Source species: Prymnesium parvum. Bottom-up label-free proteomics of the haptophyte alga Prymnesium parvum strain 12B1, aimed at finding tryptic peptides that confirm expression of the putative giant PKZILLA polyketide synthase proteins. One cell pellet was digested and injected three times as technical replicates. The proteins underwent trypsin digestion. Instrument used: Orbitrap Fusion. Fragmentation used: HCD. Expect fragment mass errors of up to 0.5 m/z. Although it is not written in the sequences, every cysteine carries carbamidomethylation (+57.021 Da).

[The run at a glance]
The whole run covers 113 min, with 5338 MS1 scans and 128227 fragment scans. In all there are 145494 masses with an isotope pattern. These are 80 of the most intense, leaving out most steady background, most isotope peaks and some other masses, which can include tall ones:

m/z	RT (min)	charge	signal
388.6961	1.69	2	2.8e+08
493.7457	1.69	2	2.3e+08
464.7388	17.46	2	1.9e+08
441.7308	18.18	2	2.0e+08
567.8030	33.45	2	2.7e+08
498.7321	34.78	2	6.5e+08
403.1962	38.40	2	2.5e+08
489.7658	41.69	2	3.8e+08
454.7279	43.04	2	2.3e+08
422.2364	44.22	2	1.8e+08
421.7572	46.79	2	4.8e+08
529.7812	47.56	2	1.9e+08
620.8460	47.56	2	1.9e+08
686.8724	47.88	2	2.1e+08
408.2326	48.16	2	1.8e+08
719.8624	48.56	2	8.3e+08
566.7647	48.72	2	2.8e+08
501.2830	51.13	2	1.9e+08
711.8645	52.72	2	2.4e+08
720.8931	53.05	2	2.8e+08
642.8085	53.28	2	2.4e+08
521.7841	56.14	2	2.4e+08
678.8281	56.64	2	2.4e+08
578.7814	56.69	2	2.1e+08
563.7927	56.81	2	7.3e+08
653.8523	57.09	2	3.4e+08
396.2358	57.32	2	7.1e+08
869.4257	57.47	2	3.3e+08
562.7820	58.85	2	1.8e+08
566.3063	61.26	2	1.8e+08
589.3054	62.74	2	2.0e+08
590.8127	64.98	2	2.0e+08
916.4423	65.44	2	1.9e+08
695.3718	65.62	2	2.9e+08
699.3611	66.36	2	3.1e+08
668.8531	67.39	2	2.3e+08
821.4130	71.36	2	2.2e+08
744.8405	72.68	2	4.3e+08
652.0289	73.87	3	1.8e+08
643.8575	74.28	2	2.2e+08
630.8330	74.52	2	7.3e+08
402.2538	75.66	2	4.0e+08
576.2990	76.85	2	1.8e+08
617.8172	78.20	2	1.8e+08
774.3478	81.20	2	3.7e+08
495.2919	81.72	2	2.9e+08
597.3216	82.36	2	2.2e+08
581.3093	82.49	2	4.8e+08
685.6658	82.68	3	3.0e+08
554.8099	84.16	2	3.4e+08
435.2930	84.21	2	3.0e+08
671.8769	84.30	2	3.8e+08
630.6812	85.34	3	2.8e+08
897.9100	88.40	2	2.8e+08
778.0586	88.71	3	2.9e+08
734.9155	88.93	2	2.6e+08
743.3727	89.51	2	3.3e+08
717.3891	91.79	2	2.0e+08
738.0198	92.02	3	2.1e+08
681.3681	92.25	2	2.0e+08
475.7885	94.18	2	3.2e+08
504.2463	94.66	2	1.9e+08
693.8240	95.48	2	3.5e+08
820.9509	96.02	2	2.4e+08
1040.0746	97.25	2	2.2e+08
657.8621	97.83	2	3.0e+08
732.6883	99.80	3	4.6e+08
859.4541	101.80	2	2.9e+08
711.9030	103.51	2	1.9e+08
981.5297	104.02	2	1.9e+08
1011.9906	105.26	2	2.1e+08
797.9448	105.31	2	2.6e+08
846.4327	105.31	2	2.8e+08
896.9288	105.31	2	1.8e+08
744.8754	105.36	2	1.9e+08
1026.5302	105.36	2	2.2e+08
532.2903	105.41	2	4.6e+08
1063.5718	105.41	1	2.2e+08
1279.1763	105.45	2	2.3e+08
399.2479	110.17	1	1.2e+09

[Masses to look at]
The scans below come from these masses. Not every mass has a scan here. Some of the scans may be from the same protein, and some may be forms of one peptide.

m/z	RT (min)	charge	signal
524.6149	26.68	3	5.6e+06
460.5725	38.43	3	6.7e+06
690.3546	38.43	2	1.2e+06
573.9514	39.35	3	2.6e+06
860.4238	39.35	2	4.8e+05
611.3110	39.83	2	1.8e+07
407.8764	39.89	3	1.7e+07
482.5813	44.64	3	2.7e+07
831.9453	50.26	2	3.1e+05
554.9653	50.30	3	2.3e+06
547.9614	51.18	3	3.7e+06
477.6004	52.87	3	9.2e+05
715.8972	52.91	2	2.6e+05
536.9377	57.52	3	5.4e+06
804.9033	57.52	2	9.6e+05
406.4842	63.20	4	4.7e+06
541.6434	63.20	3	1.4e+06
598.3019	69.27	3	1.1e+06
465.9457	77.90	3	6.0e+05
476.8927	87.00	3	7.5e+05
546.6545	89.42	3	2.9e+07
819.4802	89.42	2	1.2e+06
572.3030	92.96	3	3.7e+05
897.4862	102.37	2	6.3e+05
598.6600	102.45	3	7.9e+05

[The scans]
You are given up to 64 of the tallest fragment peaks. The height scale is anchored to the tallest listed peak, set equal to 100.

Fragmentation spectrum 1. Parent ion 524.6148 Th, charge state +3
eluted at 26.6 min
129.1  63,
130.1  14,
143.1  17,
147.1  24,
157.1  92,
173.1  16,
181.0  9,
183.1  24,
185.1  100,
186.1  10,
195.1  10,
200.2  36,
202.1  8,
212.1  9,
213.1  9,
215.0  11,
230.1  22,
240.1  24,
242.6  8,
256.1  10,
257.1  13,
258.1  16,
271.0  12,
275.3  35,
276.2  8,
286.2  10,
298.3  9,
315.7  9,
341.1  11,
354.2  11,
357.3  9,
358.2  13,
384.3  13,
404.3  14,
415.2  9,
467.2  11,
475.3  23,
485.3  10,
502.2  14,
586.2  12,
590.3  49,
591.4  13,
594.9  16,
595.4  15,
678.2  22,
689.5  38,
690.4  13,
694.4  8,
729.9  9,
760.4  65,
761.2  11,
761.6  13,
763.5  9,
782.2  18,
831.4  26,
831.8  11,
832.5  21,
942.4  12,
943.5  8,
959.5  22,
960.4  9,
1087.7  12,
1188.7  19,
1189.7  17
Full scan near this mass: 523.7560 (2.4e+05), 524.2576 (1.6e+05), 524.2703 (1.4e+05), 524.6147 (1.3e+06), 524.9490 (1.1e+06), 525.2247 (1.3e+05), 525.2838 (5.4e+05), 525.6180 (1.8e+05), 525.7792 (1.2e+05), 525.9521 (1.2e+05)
Top candidate: LAAQTQQAAVDAEKK, almost certain, 99%
Protein: Uncharacterized protein (AB1Y20_007492, A0AB34IVK8)
Labelled peaks:
147.1	y_1 +K
275.3	y_2 +K
404.3	y_3 +E
475.3	y_4 +A
590.3	y_5 +D
689.5	y_6 +V
760.4	y_7 +A
831.4	y_8 +A
959.5	y_9 +Q
1087.7	y_10 +Q
1188.7	y_11 +T
594.9	y_11++
694.4	y_13++ +AQ
729.9	y_14++ +A
185.1	b_2 +LA
256.1	b_3 +A
384.3	b_4 +Q
485.3	b_5 +T
129.1	y_1-H2O
157.1	a_2
591.4	y_5 isotope
690.4	y_6 isotope
960.4	y_9 isotope
1189.7	y_11 isotope

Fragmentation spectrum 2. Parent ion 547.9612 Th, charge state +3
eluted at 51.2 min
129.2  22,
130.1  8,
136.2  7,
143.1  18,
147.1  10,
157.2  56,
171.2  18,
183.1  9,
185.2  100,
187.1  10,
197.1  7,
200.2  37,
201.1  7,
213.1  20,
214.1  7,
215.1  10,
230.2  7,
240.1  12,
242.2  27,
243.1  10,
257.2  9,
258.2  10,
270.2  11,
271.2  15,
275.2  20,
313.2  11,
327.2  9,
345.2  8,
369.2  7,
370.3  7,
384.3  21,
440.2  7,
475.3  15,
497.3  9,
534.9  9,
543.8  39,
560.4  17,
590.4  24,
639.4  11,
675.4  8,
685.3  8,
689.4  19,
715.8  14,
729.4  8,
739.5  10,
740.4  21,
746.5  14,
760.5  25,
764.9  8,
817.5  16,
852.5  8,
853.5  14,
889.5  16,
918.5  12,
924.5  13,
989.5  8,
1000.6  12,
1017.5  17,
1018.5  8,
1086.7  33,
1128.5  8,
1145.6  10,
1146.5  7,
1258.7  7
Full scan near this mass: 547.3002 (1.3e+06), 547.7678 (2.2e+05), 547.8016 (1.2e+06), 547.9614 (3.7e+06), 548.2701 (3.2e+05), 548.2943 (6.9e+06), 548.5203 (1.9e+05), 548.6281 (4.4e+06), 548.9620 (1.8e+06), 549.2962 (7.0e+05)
Top candidate: LAAQIQQEAVDAEKK, almost certain, 99%
Protein: Uncharacterized protein (AB1Y20_007492, A0AB34IVK8)
Labelled peaks:
147.1	y_1 +K
275.2	y_2 +K
475.3	y_4 +AE
590.4	y_5 +D
689.4	y_6 +V
345.2	y_6++
760.5	y_7 +A
889.5	y_8 +E
1017.5	y_9 +Q
1145.6	y_10 +Q
1258.7	y_11 +I
729.4	y_13++ +AQ
764.9	y_14++ +A
185.2	b_2 +LA
384.3	b_4 +AQ
497.3	b_5 +I
257.2	y_2-H2O
1000.6	y_9-NH3
675.4	b_13-H2O++
739.5	b_14-H2O++
157.2	a_2
1018.5	y_9 isotope
1146.5	y_10 isotope

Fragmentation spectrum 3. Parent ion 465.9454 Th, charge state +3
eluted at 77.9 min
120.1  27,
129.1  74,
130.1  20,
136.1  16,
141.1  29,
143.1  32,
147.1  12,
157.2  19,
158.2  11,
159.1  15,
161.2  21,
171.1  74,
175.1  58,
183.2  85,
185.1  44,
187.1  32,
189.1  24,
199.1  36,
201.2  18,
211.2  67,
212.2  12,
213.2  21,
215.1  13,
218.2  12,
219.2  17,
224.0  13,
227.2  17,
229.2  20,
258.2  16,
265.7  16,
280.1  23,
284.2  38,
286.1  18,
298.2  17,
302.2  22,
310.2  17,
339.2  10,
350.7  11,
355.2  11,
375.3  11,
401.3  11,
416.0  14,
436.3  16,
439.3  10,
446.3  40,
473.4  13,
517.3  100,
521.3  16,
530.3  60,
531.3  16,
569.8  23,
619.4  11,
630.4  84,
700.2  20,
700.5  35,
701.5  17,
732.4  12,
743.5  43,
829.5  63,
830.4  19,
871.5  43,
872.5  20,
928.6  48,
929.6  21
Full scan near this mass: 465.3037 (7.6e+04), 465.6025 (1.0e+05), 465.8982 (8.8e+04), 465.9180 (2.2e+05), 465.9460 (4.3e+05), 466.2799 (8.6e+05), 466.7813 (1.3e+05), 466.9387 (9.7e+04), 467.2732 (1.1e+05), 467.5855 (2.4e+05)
Top candidate: LGSPLVEGLGGLKR, almost certain, 99%
Protein: Leucine-rich repeat-containing protein 57 (AB1Y20_006077, A0AB34J1L5)
Labelled peaks:
175.1	y_1 +R
473.4	y_4 +GLK
530.3	y_5 +G
265.7	y_5++
700.5	y_7 +GL
350.7	y_7++
829.5	y_8 +E
928.6	y_9 +V
521.3	y_10++ +L
569.8	y_11++ +P
171.1	b_2 +LG
258.2	b_3 +S
355.2	b_4 +P
143.1	a_2
531.3	y_5 isotope
701.5	y_7 isotope
830.4	y_8 isotope
929.6	y_9 isotope

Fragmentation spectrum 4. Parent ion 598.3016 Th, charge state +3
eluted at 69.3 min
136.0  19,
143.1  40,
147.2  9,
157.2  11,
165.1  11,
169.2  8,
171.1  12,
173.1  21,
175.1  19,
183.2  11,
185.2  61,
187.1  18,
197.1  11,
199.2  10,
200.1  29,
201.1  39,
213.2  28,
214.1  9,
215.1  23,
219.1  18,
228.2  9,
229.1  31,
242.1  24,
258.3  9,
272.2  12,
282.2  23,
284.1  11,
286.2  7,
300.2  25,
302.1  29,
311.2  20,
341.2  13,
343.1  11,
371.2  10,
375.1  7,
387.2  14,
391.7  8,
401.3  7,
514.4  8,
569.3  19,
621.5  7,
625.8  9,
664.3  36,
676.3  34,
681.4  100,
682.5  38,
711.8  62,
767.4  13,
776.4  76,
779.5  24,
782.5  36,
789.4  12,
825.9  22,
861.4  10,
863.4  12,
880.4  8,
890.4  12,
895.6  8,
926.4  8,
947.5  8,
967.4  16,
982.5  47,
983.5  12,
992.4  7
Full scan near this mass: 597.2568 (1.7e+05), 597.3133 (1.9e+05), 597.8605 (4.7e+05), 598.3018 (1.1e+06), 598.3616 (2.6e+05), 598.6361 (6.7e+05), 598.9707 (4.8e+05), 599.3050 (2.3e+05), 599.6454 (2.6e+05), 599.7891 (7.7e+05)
Top candidate: AAVEATIQESYAMRPR, almost certain, 99%
Protein: Isocitrate dehydrogenase (NADP(+)) (AB1Y20_004663, A0AB34IZW7)
Labelled peaks:
175.1	y_1 +R
272.2	y_2 +P
880.4	y_7
569.3	y_9++ +QE
625.8	y_10++ +I
676.3	y_11++ +T
711.8	y_12++ +A
776.4	y_13++ +E
825.9	y_14++ +V
861.4	y_15++ +A
143.1	b_2 +AA
242.1	b_3 +V
371.2	b_4 +E
863.4	y_7-NH3
992.4	y_8-NH3
136.0	imm. Y

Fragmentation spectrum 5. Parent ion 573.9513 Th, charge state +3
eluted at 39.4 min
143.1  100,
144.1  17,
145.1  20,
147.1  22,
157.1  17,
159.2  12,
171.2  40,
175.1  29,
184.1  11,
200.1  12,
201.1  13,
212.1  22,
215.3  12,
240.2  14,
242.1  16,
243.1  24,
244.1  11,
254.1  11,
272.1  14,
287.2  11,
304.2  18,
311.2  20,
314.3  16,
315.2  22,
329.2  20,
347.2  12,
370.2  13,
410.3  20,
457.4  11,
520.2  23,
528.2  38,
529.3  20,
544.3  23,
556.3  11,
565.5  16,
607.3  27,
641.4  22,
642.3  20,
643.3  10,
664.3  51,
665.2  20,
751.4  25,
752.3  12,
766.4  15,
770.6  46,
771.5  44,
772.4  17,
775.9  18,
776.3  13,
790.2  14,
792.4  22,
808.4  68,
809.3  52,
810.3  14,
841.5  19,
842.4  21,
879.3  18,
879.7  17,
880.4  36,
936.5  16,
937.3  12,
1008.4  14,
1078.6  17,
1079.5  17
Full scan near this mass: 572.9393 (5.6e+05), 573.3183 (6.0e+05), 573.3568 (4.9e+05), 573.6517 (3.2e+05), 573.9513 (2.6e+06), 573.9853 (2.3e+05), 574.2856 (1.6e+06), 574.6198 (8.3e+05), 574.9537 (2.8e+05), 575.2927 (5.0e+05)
Top candidate: KAVASALEAAGSGSSEER, almost certain, 99%
Protein: Uncharacterized protein (AB1Y20_007492, A0AB34IVK8)
Labelled peaks:
175.1	y_1 +R
304.2	y_2 +E
520.2	y_4 +SE
607.3	y_5 +S
664.3	y_6 +G
751.4	y_7 +S
808.4	y_8 +G
879.3	y_9 +A
1079.5	y_11 +EA
200.1	b_2 +KA
370.2	b_4 +VA
528.2	b_6 +SA
641.4	b_7 +L
770.6	b_8 +E
841.5	b_9 +A
157.1	y_1-H2O
665.2	y_6 isotope
752.3	y_7 isotope

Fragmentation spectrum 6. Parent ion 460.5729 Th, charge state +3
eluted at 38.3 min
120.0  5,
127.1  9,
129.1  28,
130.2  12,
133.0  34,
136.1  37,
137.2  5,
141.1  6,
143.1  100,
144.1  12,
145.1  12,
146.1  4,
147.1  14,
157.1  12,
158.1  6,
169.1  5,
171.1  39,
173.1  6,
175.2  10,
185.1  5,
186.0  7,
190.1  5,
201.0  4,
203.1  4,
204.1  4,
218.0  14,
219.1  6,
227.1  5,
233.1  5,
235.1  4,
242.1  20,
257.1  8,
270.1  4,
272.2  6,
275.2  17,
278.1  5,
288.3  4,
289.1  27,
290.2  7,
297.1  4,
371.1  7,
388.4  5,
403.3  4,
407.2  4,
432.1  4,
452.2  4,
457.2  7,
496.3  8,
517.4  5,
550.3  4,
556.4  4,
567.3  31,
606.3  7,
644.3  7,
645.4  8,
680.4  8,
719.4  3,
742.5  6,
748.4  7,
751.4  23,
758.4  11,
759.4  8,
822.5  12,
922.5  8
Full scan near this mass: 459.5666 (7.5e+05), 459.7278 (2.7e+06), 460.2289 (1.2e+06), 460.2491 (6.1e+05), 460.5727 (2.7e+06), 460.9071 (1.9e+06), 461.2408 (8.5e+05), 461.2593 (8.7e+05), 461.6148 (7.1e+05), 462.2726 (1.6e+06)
Top candidate: GLCGAYNANAIKK, almost certain, 99%
Protein: F-ATPase gamma subunit (AB1Y20_023323, A0AB34JGA5)
Labelled peaks:
147.1	y_1 +K
275.2	y_2 +K
388.4	y_3 +I
644.3	y_6 +ANA
758.4	y_7 +N
171.1	b_2 +GL
129.1	y_1-H2O
556.4	y_5-NH3
143.1	a_2
136.1	imm. Y

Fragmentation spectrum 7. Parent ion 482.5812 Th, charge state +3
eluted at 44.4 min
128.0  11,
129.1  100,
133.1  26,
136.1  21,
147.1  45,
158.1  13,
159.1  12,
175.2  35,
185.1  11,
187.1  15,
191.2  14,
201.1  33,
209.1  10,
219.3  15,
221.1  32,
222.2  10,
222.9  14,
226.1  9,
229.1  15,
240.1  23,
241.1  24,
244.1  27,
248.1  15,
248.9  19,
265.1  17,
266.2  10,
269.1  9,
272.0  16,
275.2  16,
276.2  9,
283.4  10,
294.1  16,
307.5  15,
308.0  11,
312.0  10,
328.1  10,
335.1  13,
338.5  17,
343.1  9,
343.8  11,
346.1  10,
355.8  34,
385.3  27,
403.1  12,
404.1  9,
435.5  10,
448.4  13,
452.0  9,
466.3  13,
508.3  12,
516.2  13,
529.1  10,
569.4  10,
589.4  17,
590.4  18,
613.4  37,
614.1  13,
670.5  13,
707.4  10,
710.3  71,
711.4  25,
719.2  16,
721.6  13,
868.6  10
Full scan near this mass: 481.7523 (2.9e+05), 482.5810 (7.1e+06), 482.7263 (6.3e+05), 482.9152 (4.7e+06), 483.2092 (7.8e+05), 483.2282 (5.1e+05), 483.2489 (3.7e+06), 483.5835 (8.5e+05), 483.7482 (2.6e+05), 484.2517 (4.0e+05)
Top candidate: unknown

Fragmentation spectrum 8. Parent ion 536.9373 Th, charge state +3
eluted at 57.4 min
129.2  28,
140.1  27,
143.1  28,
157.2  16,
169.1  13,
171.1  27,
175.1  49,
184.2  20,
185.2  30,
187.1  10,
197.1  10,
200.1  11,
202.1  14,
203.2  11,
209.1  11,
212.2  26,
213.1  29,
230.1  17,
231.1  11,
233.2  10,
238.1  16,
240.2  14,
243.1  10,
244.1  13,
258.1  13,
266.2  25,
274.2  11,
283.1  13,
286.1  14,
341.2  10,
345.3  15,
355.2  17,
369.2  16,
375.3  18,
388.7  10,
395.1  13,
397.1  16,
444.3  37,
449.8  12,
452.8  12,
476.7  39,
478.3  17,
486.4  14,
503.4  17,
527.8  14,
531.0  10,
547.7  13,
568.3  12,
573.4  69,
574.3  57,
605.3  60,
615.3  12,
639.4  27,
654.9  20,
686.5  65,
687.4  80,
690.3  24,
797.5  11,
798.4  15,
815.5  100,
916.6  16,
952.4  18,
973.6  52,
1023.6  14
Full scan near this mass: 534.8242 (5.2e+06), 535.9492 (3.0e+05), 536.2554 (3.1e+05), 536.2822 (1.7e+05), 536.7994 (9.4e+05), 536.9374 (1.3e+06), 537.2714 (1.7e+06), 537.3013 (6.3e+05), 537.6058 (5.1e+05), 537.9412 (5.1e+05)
Top candidate: QTAVDAAHQLAQAER, almost certain, 99%
Protein: Uncharacterized protein (AB1Y20_007492, A0AB34IVK8)
Labelled peaks:
175.1	y_1 +R
375.3	y_3 +AE
503.4	y_4 +Q
574.3	y_5 +A
687.4	y_6 +L
815.5	y_7 +Q
952.4	y_8 +H
476.7	y_8++
1023.6	y_9 +A
547.7	y_10++ +A
605.3	y_11++ +D
654.9	y_12++ +V
690.3	y_13++ +A
230.1	b_2 +QT
157.2	y_1-H2O
798.4	y_7-NH3
212.2	b_2-H2O
213.1	b_2-NH3
283.1	b_3-H2O
568.3	b_6-H2O
639.4	b_7-H2O
388.7	b_8-H2O++
452.8	b_9-H2O++
202.1	a_2

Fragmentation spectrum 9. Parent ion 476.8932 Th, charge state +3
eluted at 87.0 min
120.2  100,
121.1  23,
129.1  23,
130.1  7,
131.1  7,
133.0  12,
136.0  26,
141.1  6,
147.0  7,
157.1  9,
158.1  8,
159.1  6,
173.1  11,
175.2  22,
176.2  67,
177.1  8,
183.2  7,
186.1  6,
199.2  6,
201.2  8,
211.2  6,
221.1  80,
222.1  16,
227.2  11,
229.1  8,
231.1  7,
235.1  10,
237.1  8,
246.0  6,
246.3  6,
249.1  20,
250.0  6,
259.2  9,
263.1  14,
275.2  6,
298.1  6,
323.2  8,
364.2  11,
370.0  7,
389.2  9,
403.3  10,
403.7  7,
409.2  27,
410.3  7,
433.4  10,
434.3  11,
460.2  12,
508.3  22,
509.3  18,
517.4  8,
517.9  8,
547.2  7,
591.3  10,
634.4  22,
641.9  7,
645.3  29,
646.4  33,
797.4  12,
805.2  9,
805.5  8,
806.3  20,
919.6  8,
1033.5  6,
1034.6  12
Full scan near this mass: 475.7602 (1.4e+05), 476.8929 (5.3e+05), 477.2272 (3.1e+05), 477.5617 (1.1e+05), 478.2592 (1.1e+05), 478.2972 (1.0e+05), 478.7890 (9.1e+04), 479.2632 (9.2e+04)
Top candidate: FTFDLCHVYAR, almost certain, 99%
Protein: Piwi domain-containing protein (AB1Y20_020427, A0AB34JTE9)
Labelled peaks:
175.2	y_1 +R
246.3	y_2 +A
409.2	y_3 +Y
508.3	y_4 +V
645.3	y_5 +H
323.2	y_5++
805.5	y_6 +C
403.3	y_6++
460.2	y_7++ +L
1033.5	y_8 +D
517.4	y_8++
591.3	y_9++ +F
249.1	b_2 +FT
157.1	y_1-H2O
229.1	y_2-NH3
231.1	b_2-H2O
221.1	a_2
120.2	imm. F
136.0	imm. Y
410.3	y_3 isotope

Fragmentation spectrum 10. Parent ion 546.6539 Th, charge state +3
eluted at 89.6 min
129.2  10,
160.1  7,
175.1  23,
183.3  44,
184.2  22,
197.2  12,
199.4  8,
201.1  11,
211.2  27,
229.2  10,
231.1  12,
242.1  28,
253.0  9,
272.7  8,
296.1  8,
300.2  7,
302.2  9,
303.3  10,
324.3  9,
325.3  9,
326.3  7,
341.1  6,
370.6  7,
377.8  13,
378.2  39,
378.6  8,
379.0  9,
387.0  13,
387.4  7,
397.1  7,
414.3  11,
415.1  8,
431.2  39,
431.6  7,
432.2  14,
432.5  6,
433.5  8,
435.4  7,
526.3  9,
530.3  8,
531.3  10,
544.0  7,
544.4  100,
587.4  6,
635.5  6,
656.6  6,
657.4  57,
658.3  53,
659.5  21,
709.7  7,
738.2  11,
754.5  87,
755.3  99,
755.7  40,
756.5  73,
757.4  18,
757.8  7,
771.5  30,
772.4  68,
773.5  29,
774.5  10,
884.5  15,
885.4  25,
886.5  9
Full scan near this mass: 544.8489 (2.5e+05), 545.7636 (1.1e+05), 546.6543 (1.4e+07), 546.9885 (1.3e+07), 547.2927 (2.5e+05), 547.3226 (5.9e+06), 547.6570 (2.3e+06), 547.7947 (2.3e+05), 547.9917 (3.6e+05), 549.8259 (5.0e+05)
Top candidate: LKTEALDIPLLQQR, almost certain, 99%
Protein: F-ATPase gamma subunit (AB1Y20_023323, A0AB34JGA5)
Labelled peaks:
175.1	y_1 +R
303.3	y_2 +Q
431.2	y_3 +Q
544.4	y_4 +L
657.4	y_5 +L
754.5	y_6 +P
242.1	b_2 +LK
771.5	b_7
884.5	b_8 +I
414.3	y_3-NH3
272.7	y_4++ or b_5++
526.3	b_5-NH3 or y_4-H2O

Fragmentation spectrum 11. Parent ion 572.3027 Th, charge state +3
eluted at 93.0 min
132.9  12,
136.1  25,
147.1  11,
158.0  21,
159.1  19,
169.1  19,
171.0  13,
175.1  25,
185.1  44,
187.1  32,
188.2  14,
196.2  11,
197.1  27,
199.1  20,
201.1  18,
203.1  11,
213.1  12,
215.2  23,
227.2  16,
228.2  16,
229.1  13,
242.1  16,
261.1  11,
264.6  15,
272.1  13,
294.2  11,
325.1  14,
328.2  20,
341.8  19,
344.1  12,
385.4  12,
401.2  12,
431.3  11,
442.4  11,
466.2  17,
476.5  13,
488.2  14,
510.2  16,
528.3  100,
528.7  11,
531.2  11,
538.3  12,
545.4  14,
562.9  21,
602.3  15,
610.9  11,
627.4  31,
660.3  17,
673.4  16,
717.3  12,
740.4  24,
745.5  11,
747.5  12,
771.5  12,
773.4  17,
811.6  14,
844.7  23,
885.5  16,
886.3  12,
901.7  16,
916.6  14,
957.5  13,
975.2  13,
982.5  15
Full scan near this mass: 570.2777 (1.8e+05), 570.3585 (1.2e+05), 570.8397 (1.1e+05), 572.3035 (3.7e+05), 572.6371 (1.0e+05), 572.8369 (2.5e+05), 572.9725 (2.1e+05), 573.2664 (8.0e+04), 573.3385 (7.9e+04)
Top candidate: FGVLNAAACAIVPQQR, almost certain, 99%
Protein: LAA1-like C-terminal TPR repeats domain-containing protein (AB1Y20_022238, A0AB34JHT4)
Labelled peaks:
175.1	y_1 +R
431.3	y_3 +QQ
528.3	y_4 +P
264.6	y_4++
627.4	y_5 +V
740.4	y_6 +I
811.6	y_7 +A
602.3	b_6
673.4	b_7 +A
488.2	b_10++ +ACA
187.1	b_2-H2O

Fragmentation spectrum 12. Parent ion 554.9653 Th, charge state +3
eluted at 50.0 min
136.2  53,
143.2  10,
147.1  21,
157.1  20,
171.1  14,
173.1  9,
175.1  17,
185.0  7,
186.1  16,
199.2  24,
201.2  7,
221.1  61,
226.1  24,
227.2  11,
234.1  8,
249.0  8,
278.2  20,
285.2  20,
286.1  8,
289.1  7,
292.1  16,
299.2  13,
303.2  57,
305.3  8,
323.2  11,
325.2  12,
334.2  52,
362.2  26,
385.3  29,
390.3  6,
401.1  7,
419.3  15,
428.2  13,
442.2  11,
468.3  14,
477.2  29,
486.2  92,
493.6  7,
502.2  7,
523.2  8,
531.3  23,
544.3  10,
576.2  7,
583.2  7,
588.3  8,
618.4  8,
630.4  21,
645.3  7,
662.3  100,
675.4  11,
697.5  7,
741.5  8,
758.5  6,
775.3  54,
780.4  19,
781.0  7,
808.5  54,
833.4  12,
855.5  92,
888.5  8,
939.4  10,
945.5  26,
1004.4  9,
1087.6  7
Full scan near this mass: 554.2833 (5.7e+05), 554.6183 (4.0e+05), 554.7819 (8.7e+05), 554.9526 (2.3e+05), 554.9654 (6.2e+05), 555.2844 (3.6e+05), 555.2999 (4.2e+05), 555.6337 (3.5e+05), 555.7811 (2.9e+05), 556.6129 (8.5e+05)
Top candidate: RIDTPPQPQVIDQR, almost certain, 99%
Protein: Uncharacterized protein (AB1Y20_007492, A0AB34IVK8)
Labelled peaks:
175.1	y_1 +R
303.2	y_2 +Q
531.3	y_4 +ID
630.4	y_5 +V
758.5	y_6 +Q
855.5	y_7 +P
428.2	y_7++
697.5	y_12++
385.3	b_3 +RID
486.2	b_4 +T
583.2	b_5 +P
292.1	b_5++
808.5	b_7 +PQ
157.1	y_1-H2O
285.2	y_2-H2O
741.5	y_6-NH3
419.3	y_7-H2O++
468.3	b_4-H2O
888.5	b_8-NH3

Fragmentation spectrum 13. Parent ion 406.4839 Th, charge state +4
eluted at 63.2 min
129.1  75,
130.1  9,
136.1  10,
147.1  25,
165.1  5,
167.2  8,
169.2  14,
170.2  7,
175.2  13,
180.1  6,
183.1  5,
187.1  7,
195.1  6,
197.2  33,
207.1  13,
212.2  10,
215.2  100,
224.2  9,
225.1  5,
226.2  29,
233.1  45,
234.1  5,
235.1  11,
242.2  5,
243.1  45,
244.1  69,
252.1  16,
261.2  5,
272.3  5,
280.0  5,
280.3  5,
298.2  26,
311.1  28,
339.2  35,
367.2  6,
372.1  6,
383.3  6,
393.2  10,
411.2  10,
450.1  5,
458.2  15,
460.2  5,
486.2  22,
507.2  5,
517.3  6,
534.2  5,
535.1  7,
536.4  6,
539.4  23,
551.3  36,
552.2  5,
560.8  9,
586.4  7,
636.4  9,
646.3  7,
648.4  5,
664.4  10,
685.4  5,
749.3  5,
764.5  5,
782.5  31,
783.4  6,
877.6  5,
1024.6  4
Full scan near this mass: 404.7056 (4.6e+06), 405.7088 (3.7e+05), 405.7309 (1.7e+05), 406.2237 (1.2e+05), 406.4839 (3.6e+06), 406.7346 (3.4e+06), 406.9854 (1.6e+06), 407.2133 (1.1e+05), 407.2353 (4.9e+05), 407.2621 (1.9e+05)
Top candidate: IELFSGGHPVTLKPK, almost certain, 99%
Protein: Isocitrate dehydrogenase (NADP(+)) (AB1Y20_004663, A0AB34IZW7)
Labelled peaks:
147.1	y_1 +K
244.1	y_2 +P
372.1	y_3 +K
586.4	y_5 +TL
685.4	y_6 +V
782.5	y_7 +P
460.2	y_8++ +H
517.3	y_10++ +GG
243.1	b_2 +IE
129.1	y_1-H2O
226.2	y_2-H2O
764.5	y_7-H2O
215.2	a_2
560.8	y_11++ or b_11-H2O++
783.4	y_7 isotope

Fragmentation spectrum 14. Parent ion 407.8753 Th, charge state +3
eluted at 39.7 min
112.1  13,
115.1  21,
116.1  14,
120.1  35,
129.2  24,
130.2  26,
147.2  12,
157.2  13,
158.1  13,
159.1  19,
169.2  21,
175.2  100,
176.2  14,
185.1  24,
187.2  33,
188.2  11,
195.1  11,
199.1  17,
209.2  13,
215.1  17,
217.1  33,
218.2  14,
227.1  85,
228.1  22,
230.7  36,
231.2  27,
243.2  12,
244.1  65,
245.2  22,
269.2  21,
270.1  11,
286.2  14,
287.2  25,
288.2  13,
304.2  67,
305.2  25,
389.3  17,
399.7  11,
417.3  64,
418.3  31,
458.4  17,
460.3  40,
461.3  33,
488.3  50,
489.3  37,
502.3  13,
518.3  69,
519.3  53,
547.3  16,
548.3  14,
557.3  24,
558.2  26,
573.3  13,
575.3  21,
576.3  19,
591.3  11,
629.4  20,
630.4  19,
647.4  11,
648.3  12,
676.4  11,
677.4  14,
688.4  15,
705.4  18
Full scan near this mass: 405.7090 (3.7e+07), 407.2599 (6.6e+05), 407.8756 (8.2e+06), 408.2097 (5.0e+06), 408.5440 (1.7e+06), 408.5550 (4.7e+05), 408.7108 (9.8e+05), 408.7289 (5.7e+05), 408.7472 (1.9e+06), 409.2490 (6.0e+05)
Top candidate: SRPFSETLER, almost certain, 99%
Protein: F-ATPase gamma subunit (AB1Y20_023323, A0AB34JGA5)
Labelled peaks:
175.2	y_1 +R
304.2	y_2 +E
417.3	y_3 +L
518.3	y_4 +T
647.4	y_5 +E
244.1	b_2 +SR
488.3	b_4 +PF
575.3	b_5 +S
157.2	y_1-H2O
286.2	y_2-H2O
287.2	y_2-NH3
227.1	b_2-NH3
557.3	b_5-H2O
120.1	imm. F

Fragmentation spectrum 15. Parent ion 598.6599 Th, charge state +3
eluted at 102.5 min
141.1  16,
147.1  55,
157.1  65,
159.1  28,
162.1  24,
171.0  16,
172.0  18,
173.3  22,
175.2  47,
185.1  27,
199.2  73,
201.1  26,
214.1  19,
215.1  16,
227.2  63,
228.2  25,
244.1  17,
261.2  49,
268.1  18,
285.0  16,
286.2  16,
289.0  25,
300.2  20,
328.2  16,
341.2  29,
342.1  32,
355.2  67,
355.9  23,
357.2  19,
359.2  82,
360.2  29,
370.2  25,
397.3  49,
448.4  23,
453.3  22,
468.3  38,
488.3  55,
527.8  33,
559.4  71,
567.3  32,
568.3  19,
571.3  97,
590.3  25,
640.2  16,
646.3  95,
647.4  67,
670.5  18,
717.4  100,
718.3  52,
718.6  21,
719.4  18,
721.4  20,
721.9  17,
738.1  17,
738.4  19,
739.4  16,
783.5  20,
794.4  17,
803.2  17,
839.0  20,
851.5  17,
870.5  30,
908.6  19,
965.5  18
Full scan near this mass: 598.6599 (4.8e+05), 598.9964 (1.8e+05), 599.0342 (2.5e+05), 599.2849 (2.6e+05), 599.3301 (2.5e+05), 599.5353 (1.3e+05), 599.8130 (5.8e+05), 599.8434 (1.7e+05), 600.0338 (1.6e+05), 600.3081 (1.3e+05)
Top candidate: LLPEQIVNGLASAEPSR, almost certain, 99%
Protein: LAA1-like C-terminal TPR repeats domain-containing protein (AB1Y20_022238, A0AB34JHT4)
Labelled peaks:
175.2	y_1 +R
359.2	y_3 +PS
488.3	y_4 +E
559.4	y_5 +A
646.3	y_6 +S
717.4	y_7 +A
227.2	b_2 +LL
453.3	b_4 +PE
718.6	b_14++
157.1	y_1-H2O
341.2	y_3-H2O
199.2	a_2
360.2	y_3 isotope
718.3	y_7 isotope

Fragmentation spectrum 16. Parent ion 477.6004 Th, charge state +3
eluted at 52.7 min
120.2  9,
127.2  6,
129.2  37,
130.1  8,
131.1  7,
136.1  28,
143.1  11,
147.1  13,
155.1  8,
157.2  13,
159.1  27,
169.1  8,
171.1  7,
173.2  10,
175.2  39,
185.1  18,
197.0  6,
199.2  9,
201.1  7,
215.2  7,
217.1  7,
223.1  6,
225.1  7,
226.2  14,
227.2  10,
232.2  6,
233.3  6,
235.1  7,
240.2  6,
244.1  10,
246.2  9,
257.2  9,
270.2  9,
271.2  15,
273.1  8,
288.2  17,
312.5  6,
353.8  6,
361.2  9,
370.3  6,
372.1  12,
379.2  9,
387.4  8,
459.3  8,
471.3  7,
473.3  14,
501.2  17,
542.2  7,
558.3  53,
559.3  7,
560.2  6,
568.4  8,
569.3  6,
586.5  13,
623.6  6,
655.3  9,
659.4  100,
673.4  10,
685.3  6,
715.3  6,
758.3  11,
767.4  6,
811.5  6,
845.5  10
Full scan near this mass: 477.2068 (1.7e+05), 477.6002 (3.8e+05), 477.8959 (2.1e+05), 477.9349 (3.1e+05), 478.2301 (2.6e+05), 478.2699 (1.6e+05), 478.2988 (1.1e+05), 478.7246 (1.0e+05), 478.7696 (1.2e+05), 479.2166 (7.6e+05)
Top candidate: AGKDTISVTGNVLR, almost certain, 99%
Protein: Isocitrate dehydrogenase (NADP(+)) (AB1Y20_004663, A0AB34IZW7)
Labelled peaks:
175.2	y_1 +R
288.2	y_2 +L
387.4	y_3 +V
501.2	y_4 +N
558.3	y_5 +G
659.4	y_6 +T
758.3	y_7 +V
845.5	y_8 +S
257.2	b_3 +AGK
372.1	b_4 +D
473.3	b_5 +T
586.5	b_6 +I
673.4	b_7 +S
157.2	y_1-H2O
270.2	y_2-H2O
271.2	y_2-NH3
370.3	y_3-NH3
240.2	b_3-NH3
568.4	b_6-H2O
129.2	b_2 or b_3++
559.3	y_5 isotope

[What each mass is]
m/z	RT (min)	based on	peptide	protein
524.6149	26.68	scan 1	LAAQTQQAAVDAEKK	Uncharacterized protein (A0AB34IVK8)
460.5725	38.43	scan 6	GLCGAYNANAIKK	F-ATPase gamma subunit (A0AB34JGA5)
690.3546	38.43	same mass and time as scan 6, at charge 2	GLCGAYNANAIKK	F-ATPase gamma subunit (A0AB34JGA5)
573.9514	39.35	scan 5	KAVASALEAAGSGSSEER	Uncharacterized protein (A0AB34IVK8)
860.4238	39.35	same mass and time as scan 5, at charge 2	KAVASALEAAGSGSSEER	Uncharacterized protein (A0AB34IVK8)
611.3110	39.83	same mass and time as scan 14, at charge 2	SRPFSETLER	F-ATPase gamma subunit (A0AB34JGA5)
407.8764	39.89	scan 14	SRPFSETLER	F-ATPase gamma subunit (A0AB34JGA5)
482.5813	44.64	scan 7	unlabelled	-
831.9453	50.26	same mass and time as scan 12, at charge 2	RIDTPPQPQVIDQR	Uncharacterized protein (A0AB34IVK8)
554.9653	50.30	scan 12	RIDTPPQPQVIDQR	Uncharacterized protein (A0AB34IVK8)
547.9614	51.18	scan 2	LAAQIQQEAVDAEKK	Uncharacterized protein (A0AB34IVK8)
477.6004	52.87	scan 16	AGKDTISVTGNVLR	Isocitrate dehydrogenase (NADP(+)) (A0AB34IZW7)
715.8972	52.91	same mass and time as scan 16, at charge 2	AGKDTISVTGNVLR	Isocitrate dehydrogenase (NADP(+)) (A0AB34IZW7)
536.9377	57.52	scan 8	QTAVDAAHQLAQAER	Uncharacterized protein (A0AB34IVK8)
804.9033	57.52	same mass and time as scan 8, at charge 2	QTAVDAAHQLAQAER	Uncharacterized protein (A0AB34IVK8)
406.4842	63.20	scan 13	IELFSGGHPVTLKPK	Isocitrate dehydrogenase (NADP(+)) (A0AB34IZW7)
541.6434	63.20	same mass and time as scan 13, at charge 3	IELFSGGHPVTLKPK	Isocitrate dehydrogenase (NADP(+)) (A0AB34IZW7)
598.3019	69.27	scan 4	AAVEATIQESYAMRPR	Isocitrate dehydrogenase (NADP(+)) (A0AB34IZW7)
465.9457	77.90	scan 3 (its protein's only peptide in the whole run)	LGSPLVEGLGGLKR	Leucine-rich repeat-containing protein 57 (A0AB34J1L5) (rests on one peptide)
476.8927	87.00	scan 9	FTFDLCHVYAR	Piwi domain-containing protein (A0AB34JTE9)
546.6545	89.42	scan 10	LKTEALDIPLLQQR	F-ATPase gamma subunit (A0AB34JGA5)
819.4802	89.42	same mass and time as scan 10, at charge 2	LKTEALDIPLLQQR	F-ATPase gamma subunit (A0AB34JGA5)
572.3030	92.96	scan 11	FGVLNAAACAIVPQQR	LAA1-like C-terminal TPR repeats domain-containing protein (A0AB34JHT4)
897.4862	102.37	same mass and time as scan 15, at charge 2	LLPEQIVNGLASAEPSR	LAA1-like C-terminal TPR repeats domain-containing protein (A0AB34JHT4)
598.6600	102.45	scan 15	LLPEQIVNGLASAEPSR	LAA1-like C-terminal TPR repeats domain-containing protein (A0AB34JHT4)

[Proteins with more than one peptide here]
- Scans 1, 2, 5, 8 and 12: 5 peptides of Uncharacterized protein (AB1Y20_007492, A0AB34IVK8). These scans cover residues 208-221, 520-537, 575-589, 621-635 and 647-661 of its 916 residues.
- Scans 4, 13 and 16: 3 peptides of Isocitrate dehydrogenase (NADP(+)) (AB1Y20_004663, A0AB34IZW7). These scans cover residues 212-226, 326-341 and 548-561 of its 746 residues.
- Scans 6, 10 and 14: 3 peptides of F-ATPase gamma subunit (AB1Y20_023323, A0AB34JGA5). These scans cover residues 106-115, 124-137 and 152-164 of its 380 residues.
- Scans 11 and 15: 2 peptides of LAA1-like C-terminal TPR repeats domain-containing protein (AB1Y20_022238, A0AB34JHT4). These scans cover residues 1032-1047 and 1078-1094 of its 1994 residues.